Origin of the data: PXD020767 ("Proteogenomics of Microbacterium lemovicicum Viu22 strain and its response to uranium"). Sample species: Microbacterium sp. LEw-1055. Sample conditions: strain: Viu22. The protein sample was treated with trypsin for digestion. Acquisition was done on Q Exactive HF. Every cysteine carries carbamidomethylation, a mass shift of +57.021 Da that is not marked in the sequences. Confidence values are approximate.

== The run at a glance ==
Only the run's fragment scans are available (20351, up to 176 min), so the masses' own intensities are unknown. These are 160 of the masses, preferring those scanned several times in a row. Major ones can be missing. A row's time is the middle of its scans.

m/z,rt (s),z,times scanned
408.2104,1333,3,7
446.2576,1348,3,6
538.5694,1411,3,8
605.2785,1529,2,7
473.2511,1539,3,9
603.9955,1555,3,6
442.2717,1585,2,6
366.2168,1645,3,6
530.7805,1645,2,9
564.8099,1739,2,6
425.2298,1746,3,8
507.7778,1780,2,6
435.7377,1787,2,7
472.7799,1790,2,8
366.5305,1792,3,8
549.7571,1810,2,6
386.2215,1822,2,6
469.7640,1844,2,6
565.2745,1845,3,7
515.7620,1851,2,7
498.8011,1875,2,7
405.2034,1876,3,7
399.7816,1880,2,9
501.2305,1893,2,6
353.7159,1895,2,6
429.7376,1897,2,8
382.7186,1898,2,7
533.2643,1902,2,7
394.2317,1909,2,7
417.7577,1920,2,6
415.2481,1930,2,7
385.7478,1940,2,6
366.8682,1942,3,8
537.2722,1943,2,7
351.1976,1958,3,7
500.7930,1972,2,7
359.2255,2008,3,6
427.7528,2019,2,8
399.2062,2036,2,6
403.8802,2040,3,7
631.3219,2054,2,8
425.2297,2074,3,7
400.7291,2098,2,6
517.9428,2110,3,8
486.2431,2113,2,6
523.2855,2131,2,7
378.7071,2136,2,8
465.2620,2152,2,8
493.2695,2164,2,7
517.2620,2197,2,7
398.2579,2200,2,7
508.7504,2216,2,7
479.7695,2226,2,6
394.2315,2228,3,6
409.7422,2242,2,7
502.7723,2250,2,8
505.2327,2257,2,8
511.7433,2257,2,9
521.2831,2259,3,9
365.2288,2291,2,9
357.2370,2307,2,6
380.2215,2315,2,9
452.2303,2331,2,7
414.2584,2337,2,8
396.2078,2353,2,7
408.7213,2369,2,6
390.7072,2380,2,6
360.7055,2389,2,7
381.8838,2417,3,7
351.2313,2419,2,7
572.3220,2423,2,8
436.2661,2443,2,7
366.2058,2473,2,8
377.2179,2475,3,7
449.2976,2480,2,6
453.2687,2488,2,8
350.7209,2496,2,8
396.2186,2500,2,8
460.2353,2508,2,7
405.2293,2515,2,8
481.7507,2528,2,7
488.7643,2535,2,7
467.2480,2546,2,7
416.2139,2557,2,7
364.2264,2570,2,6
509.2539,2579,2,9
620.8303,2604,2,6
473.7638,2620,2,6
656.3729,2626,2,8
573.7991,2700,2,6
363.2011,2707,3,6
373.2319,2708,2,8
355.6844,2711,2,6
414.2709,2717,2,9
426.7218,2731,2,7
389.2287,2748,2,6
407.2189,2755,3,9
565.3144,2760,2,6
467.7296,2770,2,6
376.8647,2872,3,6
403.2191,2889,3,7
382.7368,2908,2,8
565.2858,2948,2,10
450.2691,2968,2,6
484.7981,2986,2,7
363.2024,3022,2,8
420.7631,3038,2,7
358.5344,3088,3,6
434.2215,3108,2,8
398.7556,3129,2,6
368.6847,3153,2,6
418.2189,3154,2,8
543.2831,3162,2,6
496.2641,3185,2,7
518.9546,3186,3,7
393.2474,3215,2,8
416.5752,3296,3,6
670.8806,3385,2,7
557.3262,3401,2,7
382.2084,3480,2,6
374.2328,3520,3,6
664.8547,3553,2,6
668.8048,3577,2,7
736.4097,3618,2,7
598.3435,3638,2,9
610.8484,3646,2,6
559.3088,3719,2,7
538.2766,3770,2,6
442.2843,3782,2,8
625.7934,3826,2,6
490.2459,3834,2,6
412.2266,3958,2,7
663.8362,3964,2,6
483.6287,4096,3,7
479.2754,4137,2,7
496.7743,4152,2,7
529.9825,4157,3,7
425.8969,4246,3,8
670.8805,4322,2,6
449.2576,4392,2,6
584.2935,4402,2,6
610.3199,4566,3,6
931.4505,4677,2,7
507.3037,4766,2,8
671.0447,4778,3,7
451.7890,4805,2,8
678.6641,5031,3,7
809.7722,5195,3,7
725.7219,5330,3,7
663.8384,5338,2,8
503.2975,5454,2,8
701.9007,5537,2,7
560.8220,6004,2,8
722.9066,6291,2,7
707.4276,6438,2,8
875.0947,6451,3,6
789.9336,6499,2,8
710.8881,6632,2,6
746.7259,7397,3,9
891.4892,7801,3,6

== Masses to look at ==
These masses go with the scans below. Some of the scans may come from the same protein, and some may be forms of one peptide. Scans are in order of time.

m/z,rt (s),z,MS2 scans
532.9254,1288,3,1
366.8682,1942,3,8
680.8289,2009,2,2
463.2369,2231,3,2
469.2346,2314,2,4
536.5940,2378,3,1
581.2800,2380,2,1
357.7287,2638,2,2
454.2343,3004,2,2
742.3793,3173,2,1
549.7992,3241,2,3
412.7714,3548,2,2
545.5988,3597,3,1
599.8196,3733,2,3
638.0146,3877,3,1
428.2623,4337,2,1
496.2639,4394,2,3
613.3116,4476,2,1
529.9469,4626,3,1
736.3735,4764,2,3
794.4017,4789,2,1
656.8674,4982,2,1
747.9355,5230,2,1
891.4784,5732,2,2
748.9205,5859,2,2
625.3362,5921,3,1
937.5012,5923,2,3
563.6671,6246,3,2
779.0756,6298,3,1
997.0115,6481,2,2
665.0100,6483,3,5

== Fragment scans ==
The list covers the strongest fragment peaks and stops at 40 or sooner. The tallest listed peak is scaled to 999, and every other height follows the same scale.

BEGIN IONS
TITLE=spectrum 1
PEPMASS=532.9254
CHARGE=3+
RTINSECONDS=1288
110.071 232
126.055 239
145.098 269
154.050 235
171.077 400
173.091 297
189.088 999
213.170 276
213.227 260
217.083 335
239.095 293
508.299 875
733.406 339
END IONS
Best hit: SETATSAESPQPHVR (0.60)
Peak annotations:
189.088,a2
508.299,y4
733.406,y6
217.083,b2
173.091,int(TA)
145.098,int(TA-CO)
110.071,imm. H

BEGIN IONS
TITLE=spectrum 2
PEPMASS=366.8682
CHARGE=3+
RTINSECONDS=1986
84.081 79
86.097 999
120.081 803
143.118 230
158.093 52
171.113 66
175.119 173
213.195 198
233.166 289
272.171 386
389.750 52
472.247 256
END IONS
Best hit: IGVNAGSLDPR (0.90)
Peak annotations:
86.097,imm. L/I
272.171,y2
143.118,a2
175.119,y1
171.113,b2
158.093,y1-NH3

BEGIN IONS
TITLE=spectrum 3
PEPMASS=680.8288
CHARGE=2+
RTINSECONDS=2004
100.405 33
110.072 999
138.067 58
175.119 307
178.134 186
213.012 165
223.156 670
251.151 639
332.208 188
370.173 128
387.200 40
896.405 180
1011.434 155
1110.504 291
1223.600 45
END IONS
Best hit: HLVDSGYTTPDR (0.98)
Peak annotations:
110.072,imm. H
223.156,a2
251.151,b2
175.119,y1
1110.504,y10
332.208,b3-H2O
896.405,y8
1011.434,y9
370.173,y3-NH3
1223.600,y11
387.200,y3

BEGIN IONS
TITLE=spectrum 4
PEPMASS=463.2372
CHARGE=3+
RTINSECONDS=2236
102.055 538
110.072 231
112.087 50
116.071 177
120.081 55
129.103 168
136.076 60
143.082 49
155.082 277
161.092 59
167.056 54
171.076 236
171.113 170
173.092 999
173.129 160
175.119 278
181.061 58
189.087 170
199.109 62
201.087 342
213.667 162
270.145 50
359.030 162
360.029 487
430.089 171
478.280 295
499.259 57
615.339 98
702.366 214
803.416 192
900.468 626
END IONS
Best hit: AESTVPTSHGVFR (0.99)
Peak annotations:
173.092,a2
900.468,y8
102.055,imm. E
201.087,b2
478.280,y4
175.119,y1
171.076,int(ST-H2O)
110.072,imm. H
702.366,y6
803.416,y7
171.113,int(PT-CO)
189.087,int(ST)
615.339,y5
199.109,int(PT)
161.092,int(ST-CO)
120.081,imm. F
112.087,imm. R-NH3

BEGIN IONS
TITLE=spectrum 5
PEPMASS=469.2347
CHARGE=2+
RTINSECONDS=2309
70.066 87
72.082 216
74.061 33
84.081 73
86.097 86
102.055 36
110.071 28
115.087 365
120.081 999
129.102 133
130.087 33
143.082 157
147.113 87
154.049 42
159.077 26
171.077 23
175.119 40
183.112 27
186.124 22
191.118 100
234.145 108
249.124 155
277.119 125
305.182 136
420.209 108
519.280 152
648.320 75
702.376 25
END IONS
Best hit: AAFEVDASK (0.99)
Peak annotations:
120.081,imm. F
115.087,a2
72.082,imm. V
143.082,b2
249.124,int(FE-CO)
519.280,y5
305.182,y3
129.102,y1-H2O
277.119,int(FE)
234.145,y2
420.209,y4
147.113,y1
648.320,y6
84.081,imm. K-NH3
102.055,imm. E
130.087,y1-NH3
159.077,int(AS)

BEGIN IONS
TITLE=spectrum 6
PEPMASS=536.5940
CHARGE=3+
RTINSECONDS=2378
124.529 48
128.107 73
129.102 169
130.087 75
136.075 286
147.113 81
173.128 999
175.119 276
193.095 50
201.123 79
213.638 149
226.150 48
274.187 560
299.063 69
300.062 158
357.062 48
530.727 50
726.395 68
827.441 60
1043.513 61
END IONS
Best hit: TVGSGYSETHSIDVR (0.90)
Peak annotations:
173.128,a2
274.187,y2
136.075,imm. Y
175.119,y1
201.123,b2
726.395,y6
1043.513,y9
827.441,y7

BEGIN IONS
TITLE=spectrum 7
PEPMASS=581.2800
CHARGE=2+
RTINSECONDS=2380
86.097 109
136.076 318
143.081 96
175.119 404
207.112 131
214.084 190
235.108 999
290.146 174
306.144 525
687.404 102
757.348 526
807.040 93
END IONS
Best hit: YAAVPGTPDDR (0.99)
Peak annotations:
235.108,b2
757.348,y7
306.144,b3
175.119,y1
136.076,imm. Y
290.146,y2
207.112,a2
143.081,int(AA)

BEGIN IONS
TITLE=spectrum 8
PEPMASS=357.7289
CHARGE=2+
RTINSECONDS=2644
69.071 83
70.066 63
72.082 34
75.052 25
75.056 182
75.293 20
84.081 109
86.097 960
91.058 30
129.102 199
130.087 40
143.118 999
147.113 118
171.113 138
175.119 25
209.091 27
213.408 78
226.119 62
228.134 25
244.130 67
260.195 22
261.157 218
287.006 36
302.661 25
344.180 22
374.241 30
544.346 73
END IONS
Best hit: GIGLINK (0.99)
Protein: Bifunctional 3,4-dihydroxy-2-butanone-4-phosphate synthase/GTP cyclohydrolase II (NMQ05_12355, A0ACD4B2Z0, Microbacterium maritypicum)
Peak annotations:
143.118,a2
86.097,imm. L/I
261.157,y2
129.102,y1-H2O
171.113,b2
147.113,y1
84.081,imm. K-NH3
544.346,y5
244.130,y2-NH3
130.087,y1-NH3
374.241,y3
228.134,b3

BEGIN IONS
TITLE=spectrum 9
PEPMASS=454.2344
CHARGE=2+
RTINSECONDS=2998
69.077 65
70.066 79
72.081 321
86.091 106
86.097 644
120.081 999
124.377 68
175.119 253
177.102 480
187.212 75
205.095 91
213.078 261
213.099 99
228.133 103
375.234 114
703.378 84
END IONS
Best hit: GFDNVSIR (0.85)
Protein: Helix-turn-helix domain containing protein (PWF71_13920, A0AAJ5V9F3, Microbacterium maritypicum)
Peak annotations:
120.081,imm. F
86.097,imm. L/I
177.102,a2
72.081,imm. V
175.119,y1
375.234,y3
205.095,b2
703.378,y6

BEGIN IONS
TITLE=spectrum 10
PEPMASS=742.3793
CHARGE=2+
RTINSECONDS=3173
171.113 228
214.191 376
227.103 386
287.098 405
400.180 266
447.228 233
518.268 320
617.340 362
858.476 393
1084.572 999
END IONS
Best hit: LGGGDPEGAIVASQGR (0.90)
Peak annotations:
1084.572,y11
287.098,int(GGGD)
858.476,y9
227.103,int(PE)
617.340,y6
518.268,y5
400.180,b5
447.228,y4
171.113,b2

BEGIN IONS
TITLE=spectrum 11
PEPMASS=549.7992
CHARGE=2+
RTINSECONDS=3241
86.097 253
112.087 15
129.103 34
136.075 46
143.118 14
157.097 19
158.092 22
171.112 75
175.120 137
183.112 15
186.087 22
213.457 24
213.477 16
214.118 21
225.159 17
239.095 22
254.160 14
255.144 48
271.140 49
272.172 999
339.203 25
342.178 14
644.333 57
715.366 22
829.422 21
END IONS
The same neutral mass as scan 2, in a different charge state, but 21 min later. Shared peaks include scan 2's b2, y1 and y2.
Best hit: IGVNAGSLDPR (0.99)
Peak annotations:
272.172,y2
86.097,imm. L/I
175.120,y1
171.112,b2
644.333,y6
271.140,int(GVN)
255.144,y2-NH3
129.103,int(GV-CO)
186.087,int(NA)
158.092,y1-NH3
715.366,y7
214.118,int(VN)
829.422,y8
157.097,int(GV)
112.087,imm. R-NH3
143.118,a2
342.178,int(GVNA)
254.160,y2-H2O

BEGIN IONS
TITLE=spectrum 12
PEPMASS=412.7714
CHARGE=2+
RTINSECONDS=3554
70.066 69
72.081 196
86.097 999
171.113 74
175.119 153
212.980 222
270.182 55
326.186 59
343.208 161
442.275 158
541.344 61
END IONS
Best hit: LGLVVPAR (0.99)
Protein: Transcriptional regulator (NS220_03380, A0A147F066, Microbacterium testaceum)
Peak annotations:
86.097,imm. L/I
72.081,imm. V
343.208,y3
442.275,y4
175.119,y1
171.113,b2
70.066,imm. P
541.344,y5
326.186,y3-NH3
270.182,int(GLV)

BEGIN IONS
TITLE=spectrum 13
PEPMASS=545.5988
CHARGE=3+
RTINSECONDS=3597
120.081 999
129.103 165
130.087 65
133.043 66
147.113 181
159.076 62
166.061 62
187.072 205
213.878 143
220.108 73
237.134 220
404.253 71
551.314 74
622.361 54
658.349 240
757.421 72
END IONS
Best hit: VHSECLTGEAFGSLK (0.90)
Protein: Bifunctional 3,4-dihydroxy-2-butanone-4-phosphate synthase/GTP cyclohydrolase II (NMQ05_12355, A0ACD4B2Z0, Microbacterium maritypicum)
Peak annotations:
120.081,imm. F
237.134,b2
187.072,int(GE)
147.113,y1
129.103,y1-H2O
551.314,y5
404.253,y4
133.043,imm. C(cam)
130.087,y1-NH3
159.076,int(TG)
622.361,y6

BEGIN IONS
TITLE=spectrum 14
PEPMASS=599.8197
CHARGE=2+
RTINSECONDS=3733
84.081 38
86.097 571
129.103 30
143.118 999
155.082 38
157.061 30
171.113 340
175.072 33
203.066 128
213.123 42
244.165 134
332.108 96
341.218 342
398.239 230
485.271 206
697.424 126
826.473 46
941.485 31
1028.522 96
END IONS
Best hit: GLSDEVLSGPPK (0.99)
Peak annotations:
143.118,a2
86.097,imm. L/I
341.218,y3
171.113,b2
398.239,y4
485.271,y5
244.165,y2
203.066,int(SD)
697.424,y7
332.108,int(SDE)
1028.522,y10
826.473,y8
84.081,imm. K-NH3
155.082,int(GP)
175.072,int(SD-CO)
941.485,y9
129.103,y1-H2O

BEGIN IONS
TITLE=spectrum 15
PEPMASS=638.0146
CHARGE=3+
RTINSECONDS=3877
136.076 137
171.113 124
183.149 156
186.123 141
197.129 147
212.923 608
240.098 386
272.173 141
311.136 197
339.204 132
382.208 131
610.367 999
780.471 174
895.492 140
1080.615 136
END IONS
Best hit: EQAVQLYGKDAVPLQPR (0.90)
Peak annotations:
610.367,y5
240.098,b2-H2O
311.136,b3-H2O
780.471,y7
197.129,int(VP)
272.173,y2
186.123,int(GK)
895.492,y8
136.076,imm. Y
1080.615,y10
339.204,int(PLQ)
171.113,int(AV)

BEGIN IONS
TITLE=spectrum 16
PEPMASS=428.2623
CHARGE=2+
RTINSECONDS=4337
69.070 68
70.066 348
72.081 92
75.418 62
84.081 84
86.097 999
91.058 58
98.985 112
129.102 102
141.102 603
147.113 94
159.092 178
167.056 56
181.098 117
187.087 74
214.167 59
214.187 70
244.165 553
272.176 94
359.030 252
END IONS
Best hit: no peptide assigned

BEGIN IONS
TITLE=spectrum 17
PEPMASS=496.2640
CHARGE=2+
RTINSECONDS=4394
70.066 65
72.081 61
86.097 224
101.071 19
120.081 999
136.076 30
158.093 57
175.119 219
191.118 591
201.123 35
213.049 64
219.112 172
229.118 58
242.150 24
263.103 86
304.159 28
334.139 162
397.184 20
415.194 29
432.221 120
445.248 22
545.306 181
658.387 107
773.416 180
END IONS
Best hit: AFDLLQER (0.99)
Protein: Succinate-semialdehyde dehydrogenase (RSA3_17190, A0A147F2Q1, Microbacterium testaceum)
Peak annotations:
120.081,imm. F
191.118,a2
86.097,imm. L/I
175.119,y1
545.306,y4
773.416,y6
219.112,b2
334.139,b3
432.221,y3
658.387,y5
263.103,int(FD)
229.118,int(DL)
158.093,y1-NH3
201.123,int(DL-CO)
415.194,y3-NH3
304.159,y2
242.150,int(LQ)
101.071,imm. Q

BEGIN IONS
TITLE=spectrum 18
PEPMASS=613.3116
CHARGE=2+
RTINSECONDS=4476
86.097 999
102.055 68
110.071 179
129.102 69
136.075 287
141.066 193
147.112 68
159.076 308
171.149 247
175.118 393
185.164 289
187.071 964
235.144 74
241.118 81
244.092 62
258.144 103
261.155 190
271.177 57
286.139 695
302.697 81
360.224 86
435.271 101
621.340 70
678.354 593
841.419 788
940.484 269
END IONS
Best hit: GEVVYGGEFLR (0.99)
Protein: Succinate-semialdehyde dehydrogenase (RSA3_17190, A0A147F2Q1, Microbacterium testaceum)
Peak annotations:
86.097,imm. L/I
187.071,b2
841.419,y7
286.139,b3
678.354,y6
175.118,y1
159.076,a2
136.075,imm. Y
940.484,y8
258.144,a3
435.271,y3
621.340,y5
102.055,imm. E
244.092,int(GGE)
271.177,y2-NH3

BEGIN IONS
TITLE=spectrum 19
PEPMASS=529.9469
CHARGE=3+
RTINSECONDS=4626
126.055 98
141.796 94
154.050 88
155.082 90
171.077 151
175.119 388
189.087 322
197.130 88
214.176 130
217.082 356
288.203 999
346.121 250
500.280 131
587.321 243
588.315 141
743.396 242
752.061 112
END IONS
Best hit: SEEILTATGVSPDLR (0.99)
Peak annotations:
288.203,y2
175.119,y1
217.082,b2
189.087,a2
346.121,b3
587.321,y5
743.396,y7
500.280,y4

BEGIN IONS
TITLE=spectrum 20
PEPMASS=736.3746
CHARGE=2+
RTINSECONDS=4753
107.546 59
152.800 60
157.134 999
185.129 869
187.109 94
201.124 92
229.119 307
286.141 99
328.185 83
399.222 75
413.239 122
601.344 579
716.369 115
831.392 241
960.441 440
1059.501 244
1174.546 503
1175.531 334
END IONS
Best hit: ALIDVEDDIRANQ (0.99)
Peak annotations:
157.134,a2
185.129,b2
601.344,y5
1174.546,y10
960.441,y8
229.119,int(ID)
1059.501,y9
831.392,y7
413.239,b4
716.369,y6
201.124,int(ID-CO)
328.185,int(IDV)

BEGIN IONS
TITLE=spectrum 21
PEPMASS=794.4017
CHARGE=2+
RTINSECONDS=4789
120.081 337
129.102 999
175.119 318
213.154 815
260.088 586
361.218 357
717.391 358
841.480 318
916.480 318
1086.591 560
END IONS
Best hit: SGDLEGIQAGLADSVR (0.90)
Peak annotations:
260.088,b3
1086.591,y11
717.391,y7
361.218,y3
916.480,y9
175.119,y1

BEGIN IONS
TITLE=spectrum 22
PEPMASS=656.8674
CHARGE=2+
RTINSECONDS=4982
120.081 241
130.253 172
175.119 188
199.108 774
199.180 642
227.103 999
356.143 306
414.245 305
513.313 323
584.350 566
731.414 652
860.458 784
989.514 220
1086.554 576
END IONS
Best hit: LLPEEFAVAAPR (0.99)
Peak annotations:
227.103,int(PE)
860.458,y8
199.108,int(PE-CO)
731.414,y7
199.180,a2
1086.554,y10
584.350,y6
513.313,y5
356.143,int(PEE)
414.245,y4
120.081,imm. F
175.119,y1

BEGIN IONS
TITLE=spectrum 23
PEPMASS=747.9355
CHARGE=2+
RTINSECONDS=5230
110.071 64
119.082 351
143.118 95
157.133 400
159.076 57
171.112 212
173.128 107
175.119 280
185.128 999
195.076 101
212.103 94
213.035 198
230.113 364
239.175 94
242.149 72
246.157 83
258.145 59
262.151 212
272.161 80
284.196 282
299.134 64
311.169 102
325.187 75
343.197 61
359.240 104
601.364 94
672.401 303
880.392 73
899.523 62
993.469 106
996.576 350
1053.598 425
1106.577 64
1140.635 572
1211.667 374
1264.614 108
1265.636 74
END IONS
Best hit: IAVASGPNLALEIAR (0.99)
Protein: Glycerol-3-phosphate dehydrogenase [NAD(P)+] (gpsA, A0A147F724, Microbacterium testaceum)
Peak annotations:
185.128,b2
1140.635,y11
1053.598,y10
157.133,a2
1211.667,y12
996.576,y9
672.401,y6
284.196,b3
175.119,y1
171.112,int(AV)
359.240,y3
143.118,int(AV-CO)
212.103,int(PN)
601.364,y5
246.157,y2
325.187,int(PNL)
242.149,int(AVA)
899.523,y8
258.145,int(VAS)
159.076,int(AS)

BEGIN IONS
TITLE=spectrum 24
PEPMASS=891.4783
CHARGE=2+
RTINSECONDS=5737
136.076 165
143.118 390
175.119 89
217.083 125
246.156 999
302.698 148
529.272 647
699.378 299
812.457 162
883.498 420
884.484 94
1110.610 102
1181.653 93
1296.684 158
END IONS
Best hit: GLDTVDANLALGLPADAR (0.90)
Protein: Bifunctional 3,4-dihydroxy-2-butanone-4-phosphate synthase/GTP cyclohydrolase II (NMQ05_12355, A0ACD4B2Z0, Microbacterium maritypicum)
Peak annotations:
246.156,y2
529.272,y5
883.498,y9
143.118,a2
699.378,y7
812.457,y8
1296.684,y13
217.083,int(DT)
1110.610,y11
1181.653,y12
175.119,y1

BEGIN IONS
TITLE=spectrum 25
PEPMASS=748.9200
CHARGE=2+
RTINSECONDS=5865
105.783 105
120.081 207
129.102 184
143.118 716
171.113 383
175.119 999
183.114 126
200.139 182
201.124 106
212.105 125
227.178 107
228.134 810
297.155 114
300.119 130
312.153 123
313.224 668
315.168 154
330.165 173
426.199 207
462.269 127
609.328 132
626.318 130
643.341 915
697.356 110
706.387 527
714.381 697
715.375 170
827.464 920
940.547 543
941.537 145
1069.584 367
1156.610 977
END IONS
Best hit: LGGISEILAPEIER (0.99)
Peak annotations:
175.119,y1
1156.610,y10
827.464,y7
643.341,y5
228.134,b3
143.118,a2
714.381,y6
940.547,y8
171.113,b2
1069.584,y9
200.139,a3
330.165,int(ISE)
315.168,int(GGIS)
626.318,y5-NH3
462.269,y8-NH3²⁺
183.114,int(IS-H2O)
312.153,int(ISE-H2O)
697.356,y6-NH3
227.178,int(IL)
201.124,int(IS)

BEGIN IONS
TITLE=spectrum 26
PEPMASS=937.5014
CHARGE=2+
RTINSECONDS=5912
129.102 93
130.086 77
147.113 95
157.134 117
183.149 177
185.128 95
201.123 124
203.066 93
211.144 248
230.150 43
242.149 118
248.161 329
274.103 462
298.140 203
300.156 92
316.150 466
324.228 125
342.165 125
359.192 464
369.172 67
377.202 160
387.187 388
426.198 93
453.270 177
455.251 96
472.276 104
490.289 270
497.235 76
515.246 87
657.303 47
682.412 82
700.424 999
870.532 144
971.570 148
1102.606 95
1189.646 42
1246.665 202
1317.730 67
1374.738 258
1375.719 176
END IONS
Best hit: LSDALGAGSMTGLPIIETK (0.99)
Peak annotations:
700.424,y6
316.150,b3
359.192,y3-H2O
274.103,int(SDA)
387.187,b4
248.161,y2
490.289,y4
1374.738,y14
211.144,int(LP)
298.140,b3-H2O
1246.665,y12
453.270,int(PIIE)
183.149,int(LP-CO)
377.202,y3
971.570,y9
870.532,y8
324.228,int(LPI)
201.123,b2
242.149,int(ALG)
157.134,int(AL-CO)
472.276,y4-H2O
1102.606,y10
185.128,int(AL)
147.113,y1
129.102,y1-H2O
203.066,int(SD)
300.156,int(DAL)
682.412,y6-H2O
130.086,y1-NH3
1317.730,y13
369.172,b4-H2O
230.150,y2-H2O
1189.646,y11

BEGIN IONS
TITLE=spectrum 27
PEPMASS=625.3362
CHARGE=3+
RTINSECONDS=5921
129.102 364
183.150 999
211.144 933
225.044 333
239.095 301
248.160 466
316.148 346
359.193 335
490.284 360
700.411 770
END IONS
Same neutral mass as scan 26, in a different charge state and at about the same time. Recurring here: scan 26's b3, y2, y4 and y6.
Best hit: LSDALGAGSMTGLPIIETK (0.60)
Peak annotations:
183.150,int(LP-CO)
211.144,int(LP)
700.411,y6
248.160,y2
129.102,y1-H2O
490.284,y4
316.148,b3
359.193,y3-H2O

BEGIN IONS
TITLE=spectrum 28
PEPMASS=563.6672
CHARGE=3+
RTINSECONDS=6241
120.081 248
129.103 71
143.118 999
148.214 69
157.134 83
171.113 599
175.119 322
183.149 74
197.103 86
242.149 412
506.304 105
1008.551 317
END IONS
Best hit: GIALIGRPLYEAFIR (0.90)
Protein: UDP-galactopyranose mutase (MTE01_03540, A0A4Y3QHL9, Microbacterium testaceum)
Peak annotations:
143.118,a2
171.113,b2
242.149,b3
175.119,y1
1008.551,y8
120.081,imm. F
506.304,y4

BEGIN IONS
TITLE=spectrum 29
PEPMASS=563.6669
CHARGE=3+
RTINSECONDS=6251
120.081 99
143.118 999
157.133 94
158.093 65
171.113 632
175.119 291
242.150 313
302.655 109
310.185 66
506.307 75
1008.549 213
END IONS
Same precursor as scan 28 and at about the same time. Shared peaks include scan 28's b2, b3, y1, y4 and y8.
Best hit: GIALIGRPLYEAFIR (0.90)
Protein: UDP-galactopyranose mutase (MTE01_03540, A0A4Y3QHL9, Microbacterium testaceum)
Peak annotations:
143.118,a2
171.113,b2
242.150,b3
175.119,y1
1008.549,y8
120.081,imm. F
506.307,y4
158.093,y1-NH3

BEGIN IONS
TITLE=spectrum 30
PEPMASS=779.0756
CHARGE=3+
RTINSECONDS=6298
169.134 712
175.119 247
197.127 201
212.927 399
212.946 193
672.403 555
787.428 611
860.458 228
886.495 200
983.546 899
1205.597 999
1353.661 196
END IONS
Best hit: SGLTRPTFVMDFPVDTSPLVR (0.90)
Protein: Lysine--tRNA ligase (lysS, A0A147EZ76, Microbacterium testaceum)
Peak annotations:
1205.597,b11
983.546,y9
169.134,int(PV-CO)
787.428,y7
672.403,y6
175.119,y1
860.458,b8
197.127,int(PV)
886.495,y8

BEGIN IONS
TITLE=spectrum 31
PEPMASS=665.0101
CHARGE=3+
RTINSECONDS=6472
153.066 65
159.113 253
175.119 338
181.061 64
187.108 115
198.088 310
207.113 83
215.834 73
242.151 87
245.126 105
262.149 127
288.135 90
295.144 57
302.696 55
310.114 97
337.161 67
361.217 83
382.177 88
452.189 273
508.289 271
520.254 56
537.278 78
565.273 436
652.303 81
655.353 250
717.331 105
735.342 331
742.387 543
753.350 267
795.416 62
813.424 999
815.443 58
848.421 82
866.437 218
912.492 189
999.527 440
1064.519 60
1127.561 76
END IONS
Best hit: AAGHDISTLQSVASFFVSR (0.99)
Protein: Transaldolase (tal, A0A147EZP3, Microbacterium testaceum)
Peak annotations:
813.424,y7
742.387,y6
999.527,y9
565.273,b6
175.119,y1
735.342,b8-H2O
452.189,b5
508.289,y4
753.350,b8
159.113,int(SV-CO)
655.353,y5
866.437,b9
912.492,y8
262.149,y2
187.108,int(SV)
245.126,y2-NH3
310.114,int(GHD)
382.177,int(SFF)
242.151,int(LQ)
361.217,y3
848.421,b9-H2O
652.303,b7
537.278,a6
337.161,b4
795.416,y7-H2O
295.144,int(FF)

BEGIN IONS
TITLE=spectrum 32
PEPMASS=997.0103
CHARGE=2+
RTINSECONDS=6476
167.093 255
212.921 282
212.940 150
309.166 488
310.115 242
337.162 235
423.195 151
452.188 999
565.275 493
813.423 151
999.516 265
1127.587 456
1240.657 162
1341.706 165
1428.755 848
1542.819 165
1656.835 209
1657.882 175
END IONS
The same neutral mass as scan 31, in a different charge state and at about the same time. Shared peaks include that scan's b4, b5, b6, y7 and y9.
Best hit: AAGHDISTLQSVASFFVSR (0.90)
Protein: Transaldolase (tal, A0A147EZP3, Microbacterium testaceum)
Peak annotations:
452.188,b5
1428.755,y13
565.275,b6
309.166,a4
1127.587,y10
999.516,y9
310.115,int(GHD)
337.162,b4
1656.835,y15
1341.706,y12
1240.657,y11
423.195,int(GHDI)
813.423,y7

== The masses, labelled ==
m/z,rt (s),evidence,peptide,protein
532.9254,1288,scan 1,SETATSAESPQPHVR (uncertain),-
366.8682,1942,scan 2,IGVNAGSLDPR,-
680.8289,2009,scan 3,HLVDSGYTTPDR,-
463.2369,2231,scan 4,AESTVPTSHGVFR,-
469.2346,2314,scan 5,AAFEVDASK,-
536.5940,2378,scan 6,TVGSGYSETHSIDVR,-
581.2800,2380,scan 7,YAAVPGTPDDR,-
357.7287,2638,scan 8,GIGLINK,"Bifunctional 3,4-dihydroxy-2-butanone-4-phosphate synthase/GTP cyclohydrolase II (A0ACD4B2Z0)"
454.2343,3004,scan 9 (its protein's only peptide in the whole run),GFDNVSIR,Helix-turn-helix domain containing protein (A0AAJ5V9F3) (rests on one peptide)
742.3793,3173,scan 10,LGGGDPEGAIVASQGR,-
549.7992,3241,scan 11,IGVNAGSLDPR,-
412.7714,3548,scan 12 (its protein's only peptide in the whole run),LGLVVPAR,Transcriptional regulator (A0A147F066) (rests on one peptide)
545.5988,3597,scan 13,VHSECLTGEAFGSLK,"Bifunctional 3,4-dihydroxy-2-butanone-4-phosphate synthase/GTP cyclohydrolase II (A0ACD4B2Z0)"
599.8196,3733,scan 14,GLSDEVLSGPPK,-
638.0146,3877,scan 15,EQAVQLYGKDAVPLQPR,-
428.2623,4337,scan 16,unknown,-
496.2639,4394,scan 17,AFDLLQER,Succinate-semialdehyde dehydrogenase (A0A147F2Q1)
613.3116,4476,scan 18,GEVVYGGEFLR,Succinate-semialdehyde dehydrogenase (A0A147F2Q1)
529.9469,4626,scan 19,SEEILTATGVSPDLR,-
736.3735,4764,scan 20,ALIDVEDDIRANQ,-
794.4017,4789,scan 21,SGDLEGIQAGLADSVR,-
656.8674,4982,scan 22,LLPEEFAVAAPR,-
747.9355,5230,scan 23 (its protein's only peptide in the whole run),IAVASGPNLALEIAR,gpsA (rests on one peptide)
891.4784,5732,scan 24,GLDTVDANLALGLPADAR,"Bifunctional 3,4-dihydroxy-2-butanone-4-phosphate synthase/GTP cyclohydrolase II (A0ACD4B2Z0)"
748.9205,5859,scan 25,LGGISEILAPEIER,-
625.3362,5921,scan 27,LSDALGAGSMTGLPIIETK (uncertain),-
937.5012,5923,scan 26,LSDALGAGSMTGLPIIETK,-
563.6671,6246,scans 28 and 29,GIALIGRPLYEAFIR,UDP-galactopyranose mutase (A0A4Y3QHL9)
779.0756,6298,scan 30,SGLTRPTFVMDFPVDTSPLVR,lysS
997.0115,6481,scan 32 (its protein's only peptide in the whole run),AAGHDISTLQSVASFFVSR,tal (rests on one peptide)
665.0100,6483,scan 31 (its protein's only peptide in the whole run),AAGHDISTLQSVASFFVSR,tal (rests on one peptide)

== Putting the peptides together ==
- Scans 8, 13 and 24: 3 peptides of Bifunctional 3,4-dihydroxy-2-butanone-4-phosphate synthase/GTP cyclohydrolase II (NMQ05_12355, A0ACD4B2Z0, Microbacterium maritypicum). These scans cover residues 262-276, 307-313 and 323-340 of its 422 residues.
- Scans 17 and 18: 2 peptides of Succinate-semialdehyde dehydrogenase (RSA3_17190, A0A147F2Q1, Microbacterium testaceum). These scans cover residues 83-90 and 111-121 of its 490 residues.